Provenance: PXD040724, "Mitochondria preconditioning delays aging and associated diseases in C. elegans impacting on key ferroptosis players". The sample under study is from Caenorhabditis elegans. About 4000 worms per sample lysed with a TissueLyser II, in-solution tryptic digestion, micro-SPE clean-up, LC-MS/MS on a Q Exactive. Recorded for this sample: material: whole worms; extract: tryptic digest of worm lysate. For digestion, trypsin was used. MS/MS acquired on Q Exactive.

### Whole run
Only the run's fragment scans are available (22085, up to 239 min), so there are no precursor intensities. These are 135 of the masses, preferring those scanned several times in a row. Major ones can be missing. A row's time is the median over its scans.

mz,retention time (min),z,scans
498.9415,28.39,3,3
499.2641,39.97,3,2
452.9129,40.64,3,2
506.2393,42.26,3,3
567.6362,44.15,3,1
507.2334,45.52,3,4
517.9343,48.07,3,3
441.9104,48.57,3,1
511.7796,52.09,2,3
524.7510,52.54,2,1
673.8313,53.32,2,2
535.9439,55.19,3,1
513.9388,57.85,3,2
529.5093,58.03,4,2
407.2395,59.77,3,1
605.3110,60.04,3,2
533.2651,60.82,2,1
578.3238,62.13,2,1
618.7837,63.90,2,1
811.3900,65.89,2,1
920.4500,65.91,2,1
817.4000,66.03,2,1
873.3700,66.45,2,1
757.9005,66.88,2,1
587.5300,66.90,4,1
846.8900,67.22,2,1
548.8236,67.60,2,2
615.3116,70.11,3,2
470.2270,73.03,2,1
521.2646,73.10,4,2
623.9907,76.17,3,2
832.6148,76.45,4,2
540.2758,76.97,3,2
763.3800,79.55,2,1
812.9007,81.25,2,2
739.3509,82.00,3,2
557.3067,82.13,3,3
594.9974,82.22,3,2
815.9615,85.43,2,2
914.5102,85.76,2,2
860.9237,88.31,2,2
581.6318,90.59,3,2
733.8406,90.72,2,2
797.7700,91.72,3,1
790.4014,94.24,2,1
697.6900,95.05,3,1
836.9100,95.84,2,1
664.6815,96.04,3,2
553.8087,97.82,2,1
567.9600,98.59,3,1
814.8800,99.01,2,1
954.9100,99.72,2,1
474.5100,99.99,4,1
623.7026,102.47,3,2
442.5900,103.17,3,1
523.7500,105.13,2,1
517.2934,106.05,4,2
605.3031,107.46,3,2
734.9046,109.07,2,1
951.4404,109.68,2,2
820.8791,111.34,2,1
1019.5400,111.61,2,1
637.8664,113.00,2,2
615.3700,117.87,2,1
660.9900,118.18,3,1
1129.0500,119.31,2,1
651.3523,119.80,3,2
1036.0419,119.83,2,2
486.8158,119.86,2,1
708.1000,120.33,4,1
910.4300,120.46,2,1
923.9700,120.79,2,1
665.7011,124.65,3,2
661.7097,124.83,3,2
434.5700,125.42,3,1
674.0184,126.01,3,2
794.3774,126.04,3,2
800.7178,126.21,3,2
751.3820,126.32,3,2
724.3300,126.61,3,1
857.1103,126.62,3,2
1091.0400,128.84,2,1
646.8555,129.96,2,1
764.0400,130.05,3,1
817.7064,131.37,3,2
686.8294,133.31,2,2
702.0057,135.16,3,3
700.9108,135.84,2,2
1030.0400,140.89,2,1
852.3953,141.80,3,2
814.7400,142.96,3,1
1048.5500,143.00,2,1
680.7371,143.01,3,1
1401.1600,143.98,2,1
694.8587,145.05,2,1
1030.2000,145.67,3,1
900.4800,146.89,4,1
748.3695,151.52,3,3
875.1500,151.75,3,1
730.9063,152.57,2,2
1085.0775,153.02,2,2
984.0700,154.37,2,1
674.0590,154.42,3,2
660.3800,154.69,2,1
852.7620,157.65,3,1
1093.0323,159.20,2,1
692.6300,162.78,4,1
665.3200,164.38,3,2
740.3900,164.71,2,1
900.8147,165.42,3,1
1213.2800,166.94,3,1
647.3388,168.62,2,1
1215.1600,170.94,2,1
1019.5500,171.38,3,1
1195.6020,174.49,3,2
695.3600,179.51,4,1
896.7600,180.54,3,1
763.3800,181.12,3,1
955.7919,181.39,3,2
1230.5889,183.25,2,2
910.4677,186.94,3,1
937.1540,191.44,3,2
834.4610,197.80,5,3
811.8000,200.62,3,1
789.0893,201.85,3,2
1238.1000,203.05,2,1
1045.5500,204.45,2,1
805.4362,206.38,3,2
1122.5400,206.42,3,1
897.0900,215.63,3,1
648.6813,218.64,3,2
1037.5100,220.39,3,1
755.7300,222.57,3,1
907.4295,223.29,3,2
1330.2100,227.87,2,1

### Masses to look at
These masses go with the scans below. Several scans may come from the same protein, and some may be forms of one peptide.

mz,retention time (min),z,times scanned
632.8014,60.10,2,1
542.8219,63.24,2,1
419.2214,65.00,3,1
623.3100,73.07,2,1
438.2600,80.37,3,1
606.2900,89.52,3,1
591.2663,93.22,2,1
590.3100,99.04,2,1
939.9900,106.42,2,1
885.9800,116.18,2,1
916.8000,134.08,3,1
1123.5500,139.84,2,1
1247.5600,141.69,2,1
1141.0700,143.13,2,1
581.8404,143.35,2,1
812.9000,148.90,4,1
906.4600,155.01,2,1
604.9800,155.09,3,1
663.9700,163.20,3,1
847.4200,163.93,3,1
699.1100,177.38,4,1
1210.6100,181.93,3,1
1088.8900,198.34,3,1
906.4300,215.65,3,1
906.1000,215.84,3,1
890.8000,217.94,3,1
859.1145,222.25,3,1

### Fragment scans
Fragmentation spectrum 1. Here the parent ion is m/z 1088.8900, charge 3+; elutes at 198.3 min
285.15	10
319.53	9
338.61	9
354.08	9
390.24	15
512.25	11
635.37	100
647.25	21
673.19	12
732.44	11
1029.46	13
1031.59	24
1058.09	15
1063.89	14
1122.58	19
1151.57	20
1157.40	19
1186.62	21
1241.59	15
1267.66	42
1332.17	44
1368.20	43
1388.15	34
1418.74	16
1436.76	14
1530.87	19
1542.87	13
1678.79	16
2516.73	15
Candidates: {"ELWTAEYQENDAALVDASLLDALQTISKR picked at isotope +1": 0.45, "ELWTAEYQEN[Deamidated]DAALVDASLLDALQTISKR": 0.10, "other": 0.45}
Identified fragments (first sequence): y24(2+) at 1332.17, y23(2+) at 1267.66, y9 at 1031.59, y14 at 1530.87, y3 at 390.24, y6 at 732.44, b4-H2O at 512.25

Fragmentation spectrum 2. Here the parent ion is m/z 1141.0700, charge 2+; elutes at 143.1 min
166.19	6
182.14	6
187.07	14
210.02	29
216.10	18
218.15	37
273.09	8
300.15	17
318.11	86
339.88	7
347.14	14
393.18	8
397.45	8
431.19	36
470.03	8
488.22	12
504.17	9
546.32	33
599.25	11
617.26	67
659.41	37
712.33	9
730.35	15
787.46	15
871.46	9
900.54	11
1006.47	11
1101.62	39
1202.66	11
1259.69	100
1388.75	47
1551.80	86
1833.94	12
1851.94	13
Candidates: {"DAMIGEIYEGTSNIQLNTIAK": 0.99}
Identified fragments: y12 at 1259.69, b3 at 318.11, y14 at 1551.80, b6 at 617.26, y13 at 1388.75, y10 at 1101.62, y6 at 659.41, y2 at 218.15, b4 at 431.19, y5 at 546.32, int. NT at 216.10, int. IGE at 300.15, y7 at 787.46, b7 at 730.35, b2 at 187.07, b5 at 488.22, b6-H2O at 599.25, y8 at 900.54, y11 at 1202.66, b7-H2O at 712.33

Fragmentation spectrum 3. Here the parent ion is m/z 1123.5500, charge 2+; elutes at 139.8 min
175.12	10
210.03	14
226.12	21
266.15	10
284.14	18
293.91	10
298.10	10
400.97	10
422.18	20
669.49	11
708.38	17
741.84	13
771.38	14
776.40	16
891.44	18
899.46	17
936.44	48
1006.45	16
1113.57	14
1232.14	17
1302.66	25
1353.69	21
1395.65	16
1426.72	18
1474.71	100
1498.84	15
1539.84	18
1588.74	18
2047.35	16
Candidates: {"LPYPWNPNGSIDDVAAIC[Carbamidomethyl]SR picked at isotope +1": 0.90}
Identified fragments: y14 at 1474.71, y17(2+) at 936.44, y3 at 422.18, y8 at 891.44, y15 at 1588.74, int. PW at 284.14, y9 at 1006.45, y7 at 776.40, b6 at 771.38, y1 at 175.12

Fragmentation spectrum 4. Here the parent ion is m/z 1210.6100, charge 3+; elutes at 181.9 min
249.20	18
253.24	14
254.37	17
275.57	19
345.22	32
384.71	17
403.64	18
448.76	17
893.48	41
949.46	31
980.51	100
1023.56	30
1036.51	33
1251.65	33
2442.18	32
Candidates: {"HIGDLGNIESPASGDTLISVSDSLASLSGQYSIIGR": 0.60, "other": 0.40}
Identified fragments: y9 at 980.51, y8 at 893.48, y12 at 1251.65, b10 at 1036.51, y3 at 345.22, b9 at 949.46

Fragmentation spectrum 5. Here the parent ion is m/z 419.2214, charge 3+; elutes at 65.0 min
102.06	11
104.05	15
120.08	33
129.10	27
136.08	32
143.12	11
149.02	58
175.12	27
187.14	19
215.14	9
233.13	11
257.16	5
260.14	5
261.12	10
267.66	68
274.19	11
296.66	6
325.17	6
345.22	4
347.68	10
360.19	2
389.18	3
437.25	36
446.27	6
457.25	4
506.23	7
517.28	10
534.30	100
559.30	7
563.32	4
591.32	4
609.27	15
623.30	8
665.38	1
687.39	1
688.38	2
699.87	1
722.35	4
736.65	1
Candidates: {"MKEYGIPYVR": 0.99}
Identified fragments: y4 at 534.30, y4(2+) at 267.66, y3 at 437.25, imm. Y at 136.08, y1 at 175.12, b5 at 609.27, imm. M at 104.05, y2 at 274.19, int. PY-CO at 233.13, imm. E at 102.06, y4-NH3 at 517.28, int. PY at 261.12, y2-NH3 at 257.16, b2 at 260.14, b6 at 722.35, b3 at 389.18, int. PYV at 360.19, y6-NH3 at 687.39

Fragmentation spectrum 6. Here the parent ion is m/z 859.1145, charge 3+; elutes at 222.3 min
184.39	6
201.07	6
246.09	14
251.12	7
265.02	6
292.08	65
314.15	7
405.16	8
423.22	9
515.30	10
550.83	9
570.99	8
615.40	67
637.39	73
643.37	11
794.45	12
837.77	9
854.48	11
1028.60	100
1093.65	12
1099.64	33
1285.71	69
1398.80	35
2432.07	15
Candidates: {"MC[Carbamidomethyl]IAETIMNLIWAPITDLKDVK": 0.90}
Identified fragments: y9 at 1028.60, y11 at 1285.71, b2 at 292.08, y12 at 1398.80, y10 at 1099.64, int. MN at 246.09, y11(2+) at 643.37, b3 at 405.16

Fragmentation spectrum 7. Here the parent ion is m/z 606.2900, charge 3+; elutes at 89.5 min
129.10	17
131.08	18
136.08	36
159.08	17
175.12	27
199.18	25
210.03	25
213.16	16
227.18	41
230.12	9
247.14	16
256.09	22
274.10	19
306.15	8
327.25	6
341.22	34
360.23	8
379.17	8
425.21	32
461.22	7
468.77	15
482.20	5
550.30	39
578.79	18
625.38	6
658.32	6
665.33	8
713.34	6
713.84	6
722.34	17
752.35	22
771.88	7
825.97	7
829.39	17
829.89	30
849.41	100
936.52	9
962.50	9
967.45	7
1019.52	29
Candidates: no confident match

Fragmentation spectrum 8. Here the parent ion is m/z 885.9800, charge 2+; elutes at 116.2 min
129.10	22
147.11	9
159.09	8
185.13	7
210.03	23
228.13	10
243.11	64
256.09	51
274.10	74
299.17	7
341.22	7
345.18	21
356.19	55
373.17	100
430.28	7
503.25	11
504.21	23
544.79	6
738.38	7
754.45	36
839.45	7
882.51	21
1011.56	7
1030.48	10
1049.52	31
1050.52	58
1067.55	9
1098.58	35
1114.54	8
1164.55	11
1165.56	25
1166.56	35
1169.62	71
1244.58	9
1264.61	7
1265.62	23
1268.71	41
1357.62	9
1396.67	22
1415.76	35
Candidates: {"NQLFVASEQPNLAALR": 0.99}
Identified fragments: y11 at 1169.62, b2 at 243.11, b3 at 356.19, y12 at 1268.71, y7 at 754.45, y13 at 1415.76, y10 at 1098.58, y8 at 882.51, b4 at 503.25, b10 at 1114.54, y9 at 1011.56, y4 at 430.28, int. NLA at 299.17

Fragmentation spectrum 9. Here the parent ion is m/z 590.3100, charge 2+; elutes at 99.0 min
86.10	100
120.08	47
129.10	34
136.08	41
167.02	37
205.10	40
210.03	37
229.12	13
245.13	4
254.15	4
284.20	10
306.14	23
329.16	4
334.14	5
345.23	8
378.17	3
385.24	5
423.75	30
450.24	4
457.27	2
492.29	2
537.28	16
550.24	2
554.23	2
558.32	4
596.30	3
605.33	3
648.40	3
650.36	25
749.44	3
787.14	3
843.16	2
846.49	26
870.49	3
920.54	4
Candidates: {"FGEPVISGFAR": 0.99}
Identified fragments: imm. L/I at 86.10, imm. F at 120.08, b2 at 205.10, y8(2+) at 423.75, y8 at 846.49, y6 at 650.36, a3 at 306.14, y5 at 537.28, b3 at 334.14, y4 at 450.24, y7 at 749.44

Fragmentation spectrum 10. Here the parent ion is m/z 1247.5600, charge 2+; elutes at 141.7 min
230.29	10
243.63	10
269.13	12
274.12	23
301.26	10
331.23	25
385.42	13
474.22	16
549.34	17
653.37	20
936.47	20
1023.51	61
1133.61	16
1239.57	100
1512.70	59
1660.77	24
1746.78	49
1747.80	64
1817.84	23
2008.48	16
Candidates: {"LC[Carbamidomethyl]SDSLASFC[Carbamidomethyl]ISESGAGSDAFALK picked at isotope +1": 0.90}
Identified fragments: y13 at 1239.57, y11 at 1023.51, y15 at 1512.70, y17 at 1746.78, y3 at 331.23, y18 at 1817.84, b2 at 274.12, y10 at 936.47, y5 at 549.34

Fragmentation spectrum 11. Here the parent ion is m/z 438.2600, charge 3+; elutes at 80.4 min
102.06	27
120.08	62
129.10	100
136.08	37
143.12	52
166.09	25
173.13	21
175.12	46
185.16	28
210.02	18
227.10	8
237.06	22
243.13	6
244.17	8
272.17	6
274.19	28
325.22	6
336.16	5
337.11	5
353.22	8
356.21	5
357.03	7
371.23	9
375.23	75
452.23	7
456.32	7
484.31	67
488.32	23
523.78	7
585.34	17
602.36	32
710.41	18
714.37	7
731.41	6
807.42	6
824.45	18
Candidates: {"KLELPENLTVR picked at isotope +1": 0.99}
Identified fragments: y3 at 375.23, b4 at 484.31, y1 at 175.12, y5 at 602.36, y2 at 274.19, imm. E at 102.06, y4 at 488.32, b6 at 710.41, b7 at 824.45, y5-NH3 at 585.34, b3 at 371.23, int. PE at 227.10, b3-H2O at 353.22, y6-NH3 at 714.37, a4 at 456.32, int. LE at 243.13, b7-NH3 at 807.42, y6 at 731.41, int. LEL at 356.21

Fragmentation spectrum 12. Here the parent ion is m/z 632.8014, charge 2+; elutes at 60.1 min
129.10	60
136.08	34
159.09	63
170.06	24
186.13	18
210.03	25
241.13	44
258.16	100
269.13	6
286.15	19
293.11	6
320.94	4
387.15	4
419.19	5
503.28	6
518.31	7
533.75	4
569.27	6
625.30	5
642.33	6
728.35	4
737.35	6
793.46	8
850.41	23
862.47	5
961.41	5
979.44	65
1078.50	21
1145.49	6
Candidates: {"WVEARPDTQY": 0.90}
Identified fragments: a2 at 258.16, y8 at 979.44, imm. W at 159.09, imm. Y at 136.08, y7 at 850.41, y9 at 1078.50, b2 at 286.15, b5 at 642.33, y2-NH3 at 293.11, b5-NH3 at 625.30, b7-NH3(2+) at 419.19, b9-NH3(2+) at 533.75

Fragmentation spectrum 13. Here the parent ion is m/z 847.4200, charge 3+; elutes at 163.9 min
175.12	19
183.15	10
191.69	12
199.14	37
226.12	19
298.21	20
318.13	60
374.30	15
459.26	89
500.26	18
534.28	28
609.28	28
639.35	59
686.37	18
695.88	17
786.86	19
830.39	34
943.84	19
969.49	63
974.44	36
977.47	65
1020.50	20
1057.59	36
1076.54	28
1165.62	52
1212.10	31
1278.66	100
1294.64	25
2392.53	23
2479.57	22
Candidates: {"MWITNSGEAQVFVVFANADPSQK picked at isotope +1": 0.60, "other": 0.40}
Identified fragments: y4 at 459.26, y9 at 977.47, b2 at 318.13, y8 at 830.39, y10 at 1076.54

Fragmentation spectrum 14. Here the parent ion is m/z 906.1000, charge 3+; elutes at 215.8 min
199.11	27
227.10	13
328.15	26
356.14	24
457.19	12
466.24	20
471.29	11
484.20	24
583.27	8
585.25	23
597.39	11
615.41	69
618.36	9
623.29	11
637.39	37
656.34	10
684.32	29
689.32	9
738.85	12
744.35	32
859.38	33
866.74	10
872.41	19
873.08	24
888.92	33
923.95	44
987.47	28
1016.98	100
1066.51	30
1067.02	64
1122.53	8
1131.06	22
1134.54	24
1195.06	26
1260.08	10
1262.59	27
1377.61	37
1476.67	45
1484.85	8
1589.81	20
Candidates: {"TPEEQVWADAIVDQFKDFMGSFR": 0.99}
Identified fragments: y17(2+) at 1016.98, y18(2+) iso1 at 1067.02, y12 at 1476.67, y16(2+) at 923.95, y11 at 1377.61, y7 at 859.38, y6 at 744.35, y18(2+) at 1066.51, b6 at 684.32, y8 at 987.47, y10 at 1262.59, b2 at 199.11, y20(2+) at 1195.06, b3 at 328.15, y9 at 1134.54, int. PEE at 356.14, int. PEEQ at 484.20, b5 at 585.25, y4 at 466.24, y22(3+) at 872.41, int. PE at 227.10, y12(2+) at 738.85, b4 at 457.19, y10-NH3(2+) at 623.29, y11(2+) at 689.32, int. PEEQV at 583.27

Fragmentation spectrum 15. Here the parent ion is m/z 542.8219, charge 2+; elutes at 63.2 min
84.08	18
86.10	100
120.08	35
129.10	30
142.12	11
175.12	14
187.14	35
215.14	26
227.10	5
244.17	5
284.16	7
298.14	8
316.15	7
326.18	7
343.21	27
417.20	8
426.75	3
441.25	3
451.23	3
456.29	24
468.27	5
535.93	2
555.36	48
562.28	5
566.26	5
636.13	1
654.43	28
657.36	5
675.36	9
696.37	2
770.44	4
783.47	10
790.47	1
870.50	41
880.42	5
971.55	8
Candidates: {"ITSEVVIPAR": 0.99}
Identified fragments: imm. L/I at 86.10, y5 at 555.36, y8 at 870.50, a2 at 187.14, y6 at 654.43, y3 at 343.21, b2 at 215.14, y4 at 456.29, y1 at 175.12, y7 at 783.47, int. TSEV at 417.20, int. SEV-H2O at 298.14, y9 at 971.55, b3-H2O at 284.16, int. SEV at 316.15, y3-NH3 at 326.18, y8-H2O(2+) at 426.75

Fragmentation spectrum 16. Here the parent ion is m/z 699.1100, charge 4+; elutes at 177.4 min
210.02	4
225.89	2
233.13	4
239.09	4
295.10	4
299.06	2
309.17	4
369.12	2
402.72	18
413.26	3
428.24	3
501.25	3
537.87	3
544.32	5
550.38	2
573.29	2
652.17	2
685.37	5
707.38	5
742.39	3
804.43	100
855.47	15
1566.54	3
Candidates: {"IAIGAQMIGLAQGC[Carbamidomethyl]FDQTIPYLQQR picked at isotope +1": 0.50, "other": 0.50}
Identified fragments: y6 at 804.43, y6(2+) at 402.72, b9 at 855.47, y5 at 707.38, y4 at 544.32, b7 at 685.37

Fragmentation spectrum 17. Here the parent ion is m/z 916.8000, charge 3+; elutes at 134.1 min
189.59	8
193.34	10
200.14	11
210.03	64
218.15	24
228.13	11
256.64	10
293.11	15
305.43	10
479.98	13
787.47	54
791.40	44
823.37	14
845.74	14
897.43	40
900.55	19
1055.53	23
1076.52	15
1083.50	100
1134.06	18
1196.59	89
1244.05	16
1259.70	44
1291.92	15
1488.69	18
Candidates: {"FYRDAMIGEIYEGTSNIQLNTIAK picked at isotope +1": 0.90}
Identified fragments: b9 at 1083.50, b10 at 1196.59, y7 at 787.47, y12 at 1259.70, b7 at 897.43, y2 at 218.15, y8 at 900.55, b12 at 1488.69, y2-H2O at 200.14, int. NI at 228.13

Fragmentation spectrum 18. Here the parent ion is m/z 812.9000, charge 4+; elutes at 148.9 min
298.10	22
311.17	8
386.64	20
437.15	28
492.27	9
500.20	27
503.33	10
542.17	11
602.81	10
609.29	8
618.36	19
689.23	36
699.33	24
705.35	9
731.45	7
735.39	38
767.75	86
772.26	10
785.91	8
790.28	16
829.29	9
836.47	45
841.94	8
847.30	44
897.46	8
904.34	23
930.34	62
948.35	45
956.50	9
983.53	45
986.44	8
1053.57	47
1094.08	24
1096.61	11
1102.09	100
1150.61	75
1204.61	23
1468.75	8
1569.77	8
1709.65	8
Candidates: {"HC[Carbamidomethyl]EDFTGTPPPVNLLTENELFFADTVRK picked at isotope +1": 0.99}
Identified fragments: y19(2+) at 1102.09, y20(2+) at 1150.61, b8-H2O at 930.34, y18(2+) at 1053.57, b8 at 948.35, y7 at 836.47, y8 at 983.53, b7 at 847.30, b5 at 689.23, b2 at 298.10, b6-H2O(2+) at 386.64, y5 at 618.36, b6 at 790.28, b4 at 542.17, y9 at 1096.61, b6-H2O at 772.26, y4 at 503.33, y8(2+) at 492.27, b7-H2O at 829.29, y13 at 1569.77, y12 at 1468.75, int. PVN at 311.17, y14(2+) at 841.94

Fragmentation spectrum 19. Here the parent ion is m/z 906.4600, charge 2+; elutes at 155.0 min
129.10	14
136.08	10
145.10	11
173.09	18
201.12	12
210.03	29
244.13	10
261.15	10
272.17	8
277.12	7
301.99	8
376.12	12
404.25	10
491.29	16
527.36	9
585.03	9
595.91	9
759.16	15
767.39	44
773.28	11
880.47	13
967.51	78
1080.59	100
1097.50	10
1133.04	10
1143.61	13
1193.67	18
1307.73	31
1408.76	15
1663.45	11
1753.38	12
Candidates: {"TAAC[Carbamidomethyl]TNILSIFESSGIK": 0.99}
Identified fragments: y10 at 1080.59, y9 at 967.51, y7 at 767.39, y12 at 1307.73, b2 at 173.09, y11 at 1193.67, y5 at 491.29, y13 at 1408.76, y1-H2O at 129.10, y8 at 880.47, int. C[Carbamidomethyl]TN at 376.12, int. LS at 201.12, a2 at 145.10, b3 at 244.13, y4 at 404.25, int. FE at 277.12

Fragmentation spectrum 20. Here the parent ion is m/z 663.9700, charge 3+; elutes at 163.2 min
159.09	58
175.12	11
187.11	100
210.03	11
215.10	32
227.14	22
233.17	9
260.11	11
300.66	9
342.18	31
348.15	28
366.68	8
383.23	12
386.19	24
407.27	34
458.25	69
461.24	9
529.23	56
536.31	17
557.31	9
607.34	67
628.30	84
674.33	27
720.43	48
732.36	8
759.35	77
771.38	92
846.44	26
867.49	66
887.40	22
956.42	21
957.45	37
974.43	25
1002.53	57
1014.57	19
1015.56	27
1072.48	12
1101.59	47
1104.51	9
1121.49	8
Candidates: {"DVDSWWKDWPTDWPR picked at isotope +1": 0.99}
Identified fragments: a2 at 187.11, y6 at 771.38, y3 at 458.25, imm. W at 159.09, y7 at 957.45, b2 at 215.10, y5 at 674.33, y6(2+) at 386.19, y8 at 1072.48, y1 at 175.12

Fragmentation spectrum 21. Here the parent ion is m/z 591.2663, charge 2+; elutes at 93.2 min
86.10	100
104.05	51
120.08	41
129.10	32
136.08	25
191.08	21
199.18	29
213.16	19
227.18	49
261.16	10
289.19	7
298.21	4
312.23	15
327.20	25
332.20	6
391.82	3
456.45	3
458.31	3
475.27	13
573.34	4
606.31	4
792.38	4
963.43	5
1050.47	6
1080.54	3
Candidates: {"MSGNWMWAAK": 0.99}
Identified fragments: imm. M at 104.05, y1-H2O at 129.10, a2 at 191.08, y4 at 475.27, y3 at 289.19, y9 at 1050.47, y5 at 606.31, y6 at 792.38

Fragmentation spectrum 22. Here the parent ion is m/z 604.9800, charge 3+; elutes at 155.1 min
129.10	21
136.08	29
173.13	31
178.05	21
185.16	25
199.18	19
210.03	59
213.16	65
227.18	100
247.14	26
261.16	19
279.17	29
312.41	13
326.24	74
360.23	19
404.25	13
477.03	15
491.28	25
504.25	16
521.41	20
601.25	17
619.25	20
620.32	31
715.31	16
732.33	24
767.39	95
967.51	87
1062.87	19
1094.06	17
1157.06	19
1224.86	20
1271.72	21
Candidates: {"TAAC[Carbamidomethyl]TNILSIFESSGIK picked at isotope +1": 0.90}
Identified fragments: y7 at 767.39, y9 at 967.51, y6 at 620.32, y5 at 491.28, b7 at 732.33, y1-H2O at 129.10, b6 at 619.25, b6-H2O at 601.25, b7-NH3 at 715.31, y4 at 404.25

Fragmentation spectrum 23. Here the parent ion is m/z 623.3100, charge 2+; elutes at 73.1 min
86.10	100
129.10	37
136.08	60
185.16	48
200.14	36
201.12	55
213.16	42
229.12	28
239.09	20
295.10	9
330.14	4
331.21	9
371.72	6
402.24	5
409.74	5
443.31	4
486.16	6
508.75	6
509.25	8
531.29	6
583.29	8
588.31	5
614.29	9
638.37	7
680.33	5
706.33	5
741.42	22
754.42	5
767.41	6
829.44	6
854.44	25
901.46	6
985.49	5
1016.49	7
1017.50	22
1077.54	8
Candidates: {"DIYSEVNHIR": 0.90}
Identified fragments: imm. L/I at 86.10, imm. Y at 136.08, a2 at 201.12, b2 at 229.12, y7 at 854.44, y8 at 1017.50, y8(2+) at 509.25, y5 at 638.37, y6 at 767.41

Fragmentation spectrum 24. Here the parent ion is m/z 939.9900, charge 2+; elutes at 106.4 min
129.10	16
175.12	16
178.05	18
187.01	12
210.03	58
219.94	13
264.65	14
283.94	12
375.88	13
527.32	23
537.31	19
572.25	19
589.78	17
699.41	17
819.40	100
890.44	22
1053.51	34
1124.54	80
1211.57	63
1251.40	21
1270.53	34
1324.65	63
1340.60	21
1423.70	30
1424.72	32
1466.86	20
Candidates: {"SPGTLVLSAYAPC[Carbamidomethyl]TNVTK": 0.90}
Identified fragments: y7 at 819.40, y10 at 1124.54, y12 at 1324.65, y11 at 1211.57, y9 at 1053.51, y8 at 890.44, int. PC[Carbamidomethyl]TNV at 572.25, b6-H2O at 537.31, y1-H2O at 129.10

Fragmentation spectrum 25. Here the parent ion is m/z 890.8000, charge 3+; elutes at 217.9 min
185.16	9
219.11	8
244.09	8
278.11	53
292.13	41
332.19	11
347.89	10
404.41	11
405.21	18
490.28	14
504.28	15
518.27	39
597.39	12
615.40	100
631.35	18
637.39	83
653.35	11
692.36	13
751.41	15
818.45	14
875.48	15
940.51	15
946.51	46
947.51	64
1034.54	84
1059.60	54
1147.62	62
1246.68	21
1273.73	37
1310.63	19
Candidates: {"SGFLVGDSITFADIVISENITTLEK picked at isotope +1": 0.90}
Identified fragments: y9 at 1034.54, y8 at 947.51, y10 at 1147.62, b3 at 292.13, y11 at 1246.68, b13 at 1310.63, b4 at 405.21, b5 at 504.28, y7 at 818.45, y4 at 490.28

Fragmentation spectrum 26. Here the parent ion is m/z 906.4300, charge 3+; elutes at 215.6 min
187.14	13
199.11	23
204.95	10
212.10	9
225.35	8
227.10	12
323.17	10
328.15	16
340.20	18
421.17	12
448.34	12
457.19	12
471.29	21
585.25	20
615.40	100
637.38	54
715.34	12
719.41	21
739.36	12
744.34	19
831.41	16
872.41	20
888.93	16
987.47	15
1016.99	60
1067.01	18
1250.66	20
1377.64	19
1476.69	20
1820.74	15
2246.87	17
Candidates: {"TPEEQVWADAIVDQFKDFMGSFR picked at isotope +1": 0.90}
Identified fragments: y17(2+) at 1016.99, b2 at 199.11, b5 at 585.25, y12 at 1476.69, y22(3+) at 872.41, y6 at 744.34, y11 at 1377.64, b3 at 328.15, y8 at 987.47, b4 at 457.19

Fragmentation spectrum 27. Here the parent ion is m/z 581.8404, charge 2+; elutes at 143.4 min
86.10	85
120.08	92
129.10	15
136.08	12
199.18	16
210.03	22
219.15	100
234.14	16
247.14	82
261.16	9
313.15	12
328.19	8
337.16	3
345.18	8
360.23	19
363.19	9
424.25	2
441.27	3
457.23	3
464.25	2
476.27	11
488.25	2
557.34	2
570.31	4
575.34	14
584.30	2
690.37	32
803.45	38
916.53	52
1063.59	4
Candidates: {"VFLIDVLESK": 0.99}
Identified fragments: a2 at 219.15, imm. F at 120.08, imm. L/I at 86.10, b2 at 247.14, y8 at 916.53, y7 at 803.45, y6 at 690.37, b3 at 360.23, y2 at 234.14, y1-H2O at 129.10, y5 at 575.34, y4 at 476.27, y3 at 363.19, int. FL at 261.16, int. IDV at 328.19, y3-H2O at 345.18, int. DVLE at 457.23, int. LIDV at 441.27

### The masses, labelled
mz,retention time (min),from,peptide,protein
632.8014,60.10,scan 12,WVEARPDTQY,gst-28
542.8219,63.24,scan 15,ITSEVVIPAR,gst-28
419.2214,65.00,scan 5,MKEYGIPYVR,acdh-1
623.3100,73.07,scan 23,DIYSEVNHIR,col-95
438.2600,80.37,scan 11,KLELPENLTVR picked at isotope +1,pfas-1
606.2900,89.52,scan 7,unassigned,-
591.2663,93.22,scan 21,MSGNWMWAAK,pfas-1
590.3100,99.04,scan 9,FGEPVISGFAR,pfas-1
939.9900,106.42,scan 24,SPGTLVLSAYAPC[Carbamidomethyl]TNVTK,pfas-1
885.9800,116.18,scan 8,NQLFVASEQPNLAALR,gst-28
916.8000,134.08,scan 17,FYRDAMIGEIYEGTSNIQLNTIAK picked at isotope +1,acdh-1
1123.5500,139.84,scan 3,LPYPWNPNGSIDDVAAIC[Carbamidomethyl]SR picked at isotope +1,pfas-1
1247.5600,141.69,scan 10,LC[Carbamidomethyl]SDSLASFC[Carbamidomethyl]ISESGAGSDAFALK picked at isotope +1,acdh-1
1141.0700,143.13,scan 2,DAMIGEIYEGTSNIQLNTIAK,acdh-1
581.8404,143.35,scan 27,VFLIDVLESK,pfas-1
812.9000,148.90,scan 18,HC[Carbamidomethyl]EDFTGTPPPVNLLTENELFFADTVRK picked at isotope +1,acdh-1
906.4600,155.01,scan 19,TAAC[Carbamidomethyl]TNILSIFESSGIK,pfas-1
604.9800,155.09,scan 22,TAAC[Carbamidomethyl]TNILSIFESSGIK picked at isotope +1,pfas-1
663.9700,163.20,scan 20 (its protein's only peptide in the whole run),DVDSWWKDWPTDWPR picked at isotope +1,hsp-43 (rests on one peptide)
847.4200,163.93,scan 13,MWITNSGEAQVFVVFANADPSQK picked at isotope +1 (uncertain),"acdh-1, if the peptide is right"
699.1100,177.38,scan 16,IAIGAQMIGLAQGC[Carbamidomethyl]FDQTIPYLQQR picked at isotope +1 (uncertain),"acdh-1, if the peptide is right"
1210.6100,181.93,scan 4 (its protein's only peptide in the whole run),HIGDLGNIESPASGDTLISVSDSLASLSGQYSIIGR (uncertain),"sod-4, if the peptide is right (rests on one peptide)"
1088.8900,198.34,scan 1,ELWTAEYQENDAALVDASLLDALQTISKR picked at isotope +1 (only a guess),"pfas-1, if the peptide is right"
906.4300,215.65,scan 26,TPEEQVWADAIVDQFKDFMGSFR picked at isotope +1,gst-28
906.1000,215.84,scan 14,TPEEQVWADAIVDQFKDFMGSFR,gst-28
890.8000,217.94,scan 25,SGFLVGDSITFADIVISENITTLEK picked at isotope +1,gst-28
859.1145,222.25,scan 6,MC[Carbamidomethyl]IAETIMNLIWAPITDLKDVK,pfas-1

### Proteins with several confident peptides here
- Scans 2, 5, 10, 17 and 18: 5 peptides of Short/branched chain specific acyl-CoA dehydrogenase, mitochondrial (acdh-1, H2KZG6). These scans cover residues 34-61, 157-180, 347-356 and 394-417 of its 427 residues. Scans 13 and 16 may belong here too.
- Scans 3, 6, 9, 11, 19, 21, 22, 24 and 27: 8 peptides of Probable phosphoribosylformylglycinamidine synthase (pfas-1, Q19311). These scans cover residues 95-111, 162-171, 388-398, 627-637, 717-748, 794-811 and 1251-1270 of its 1324 residues. Scan 1 may belong here too.
- Scans 8, 12, 14, 15, 25 and 26: 5 peptides of glutathione transferase (gst-28, Q9NAB2). These scans cover residues 83-105, 123-132, 148-188 and 200-209 of its 209 residues.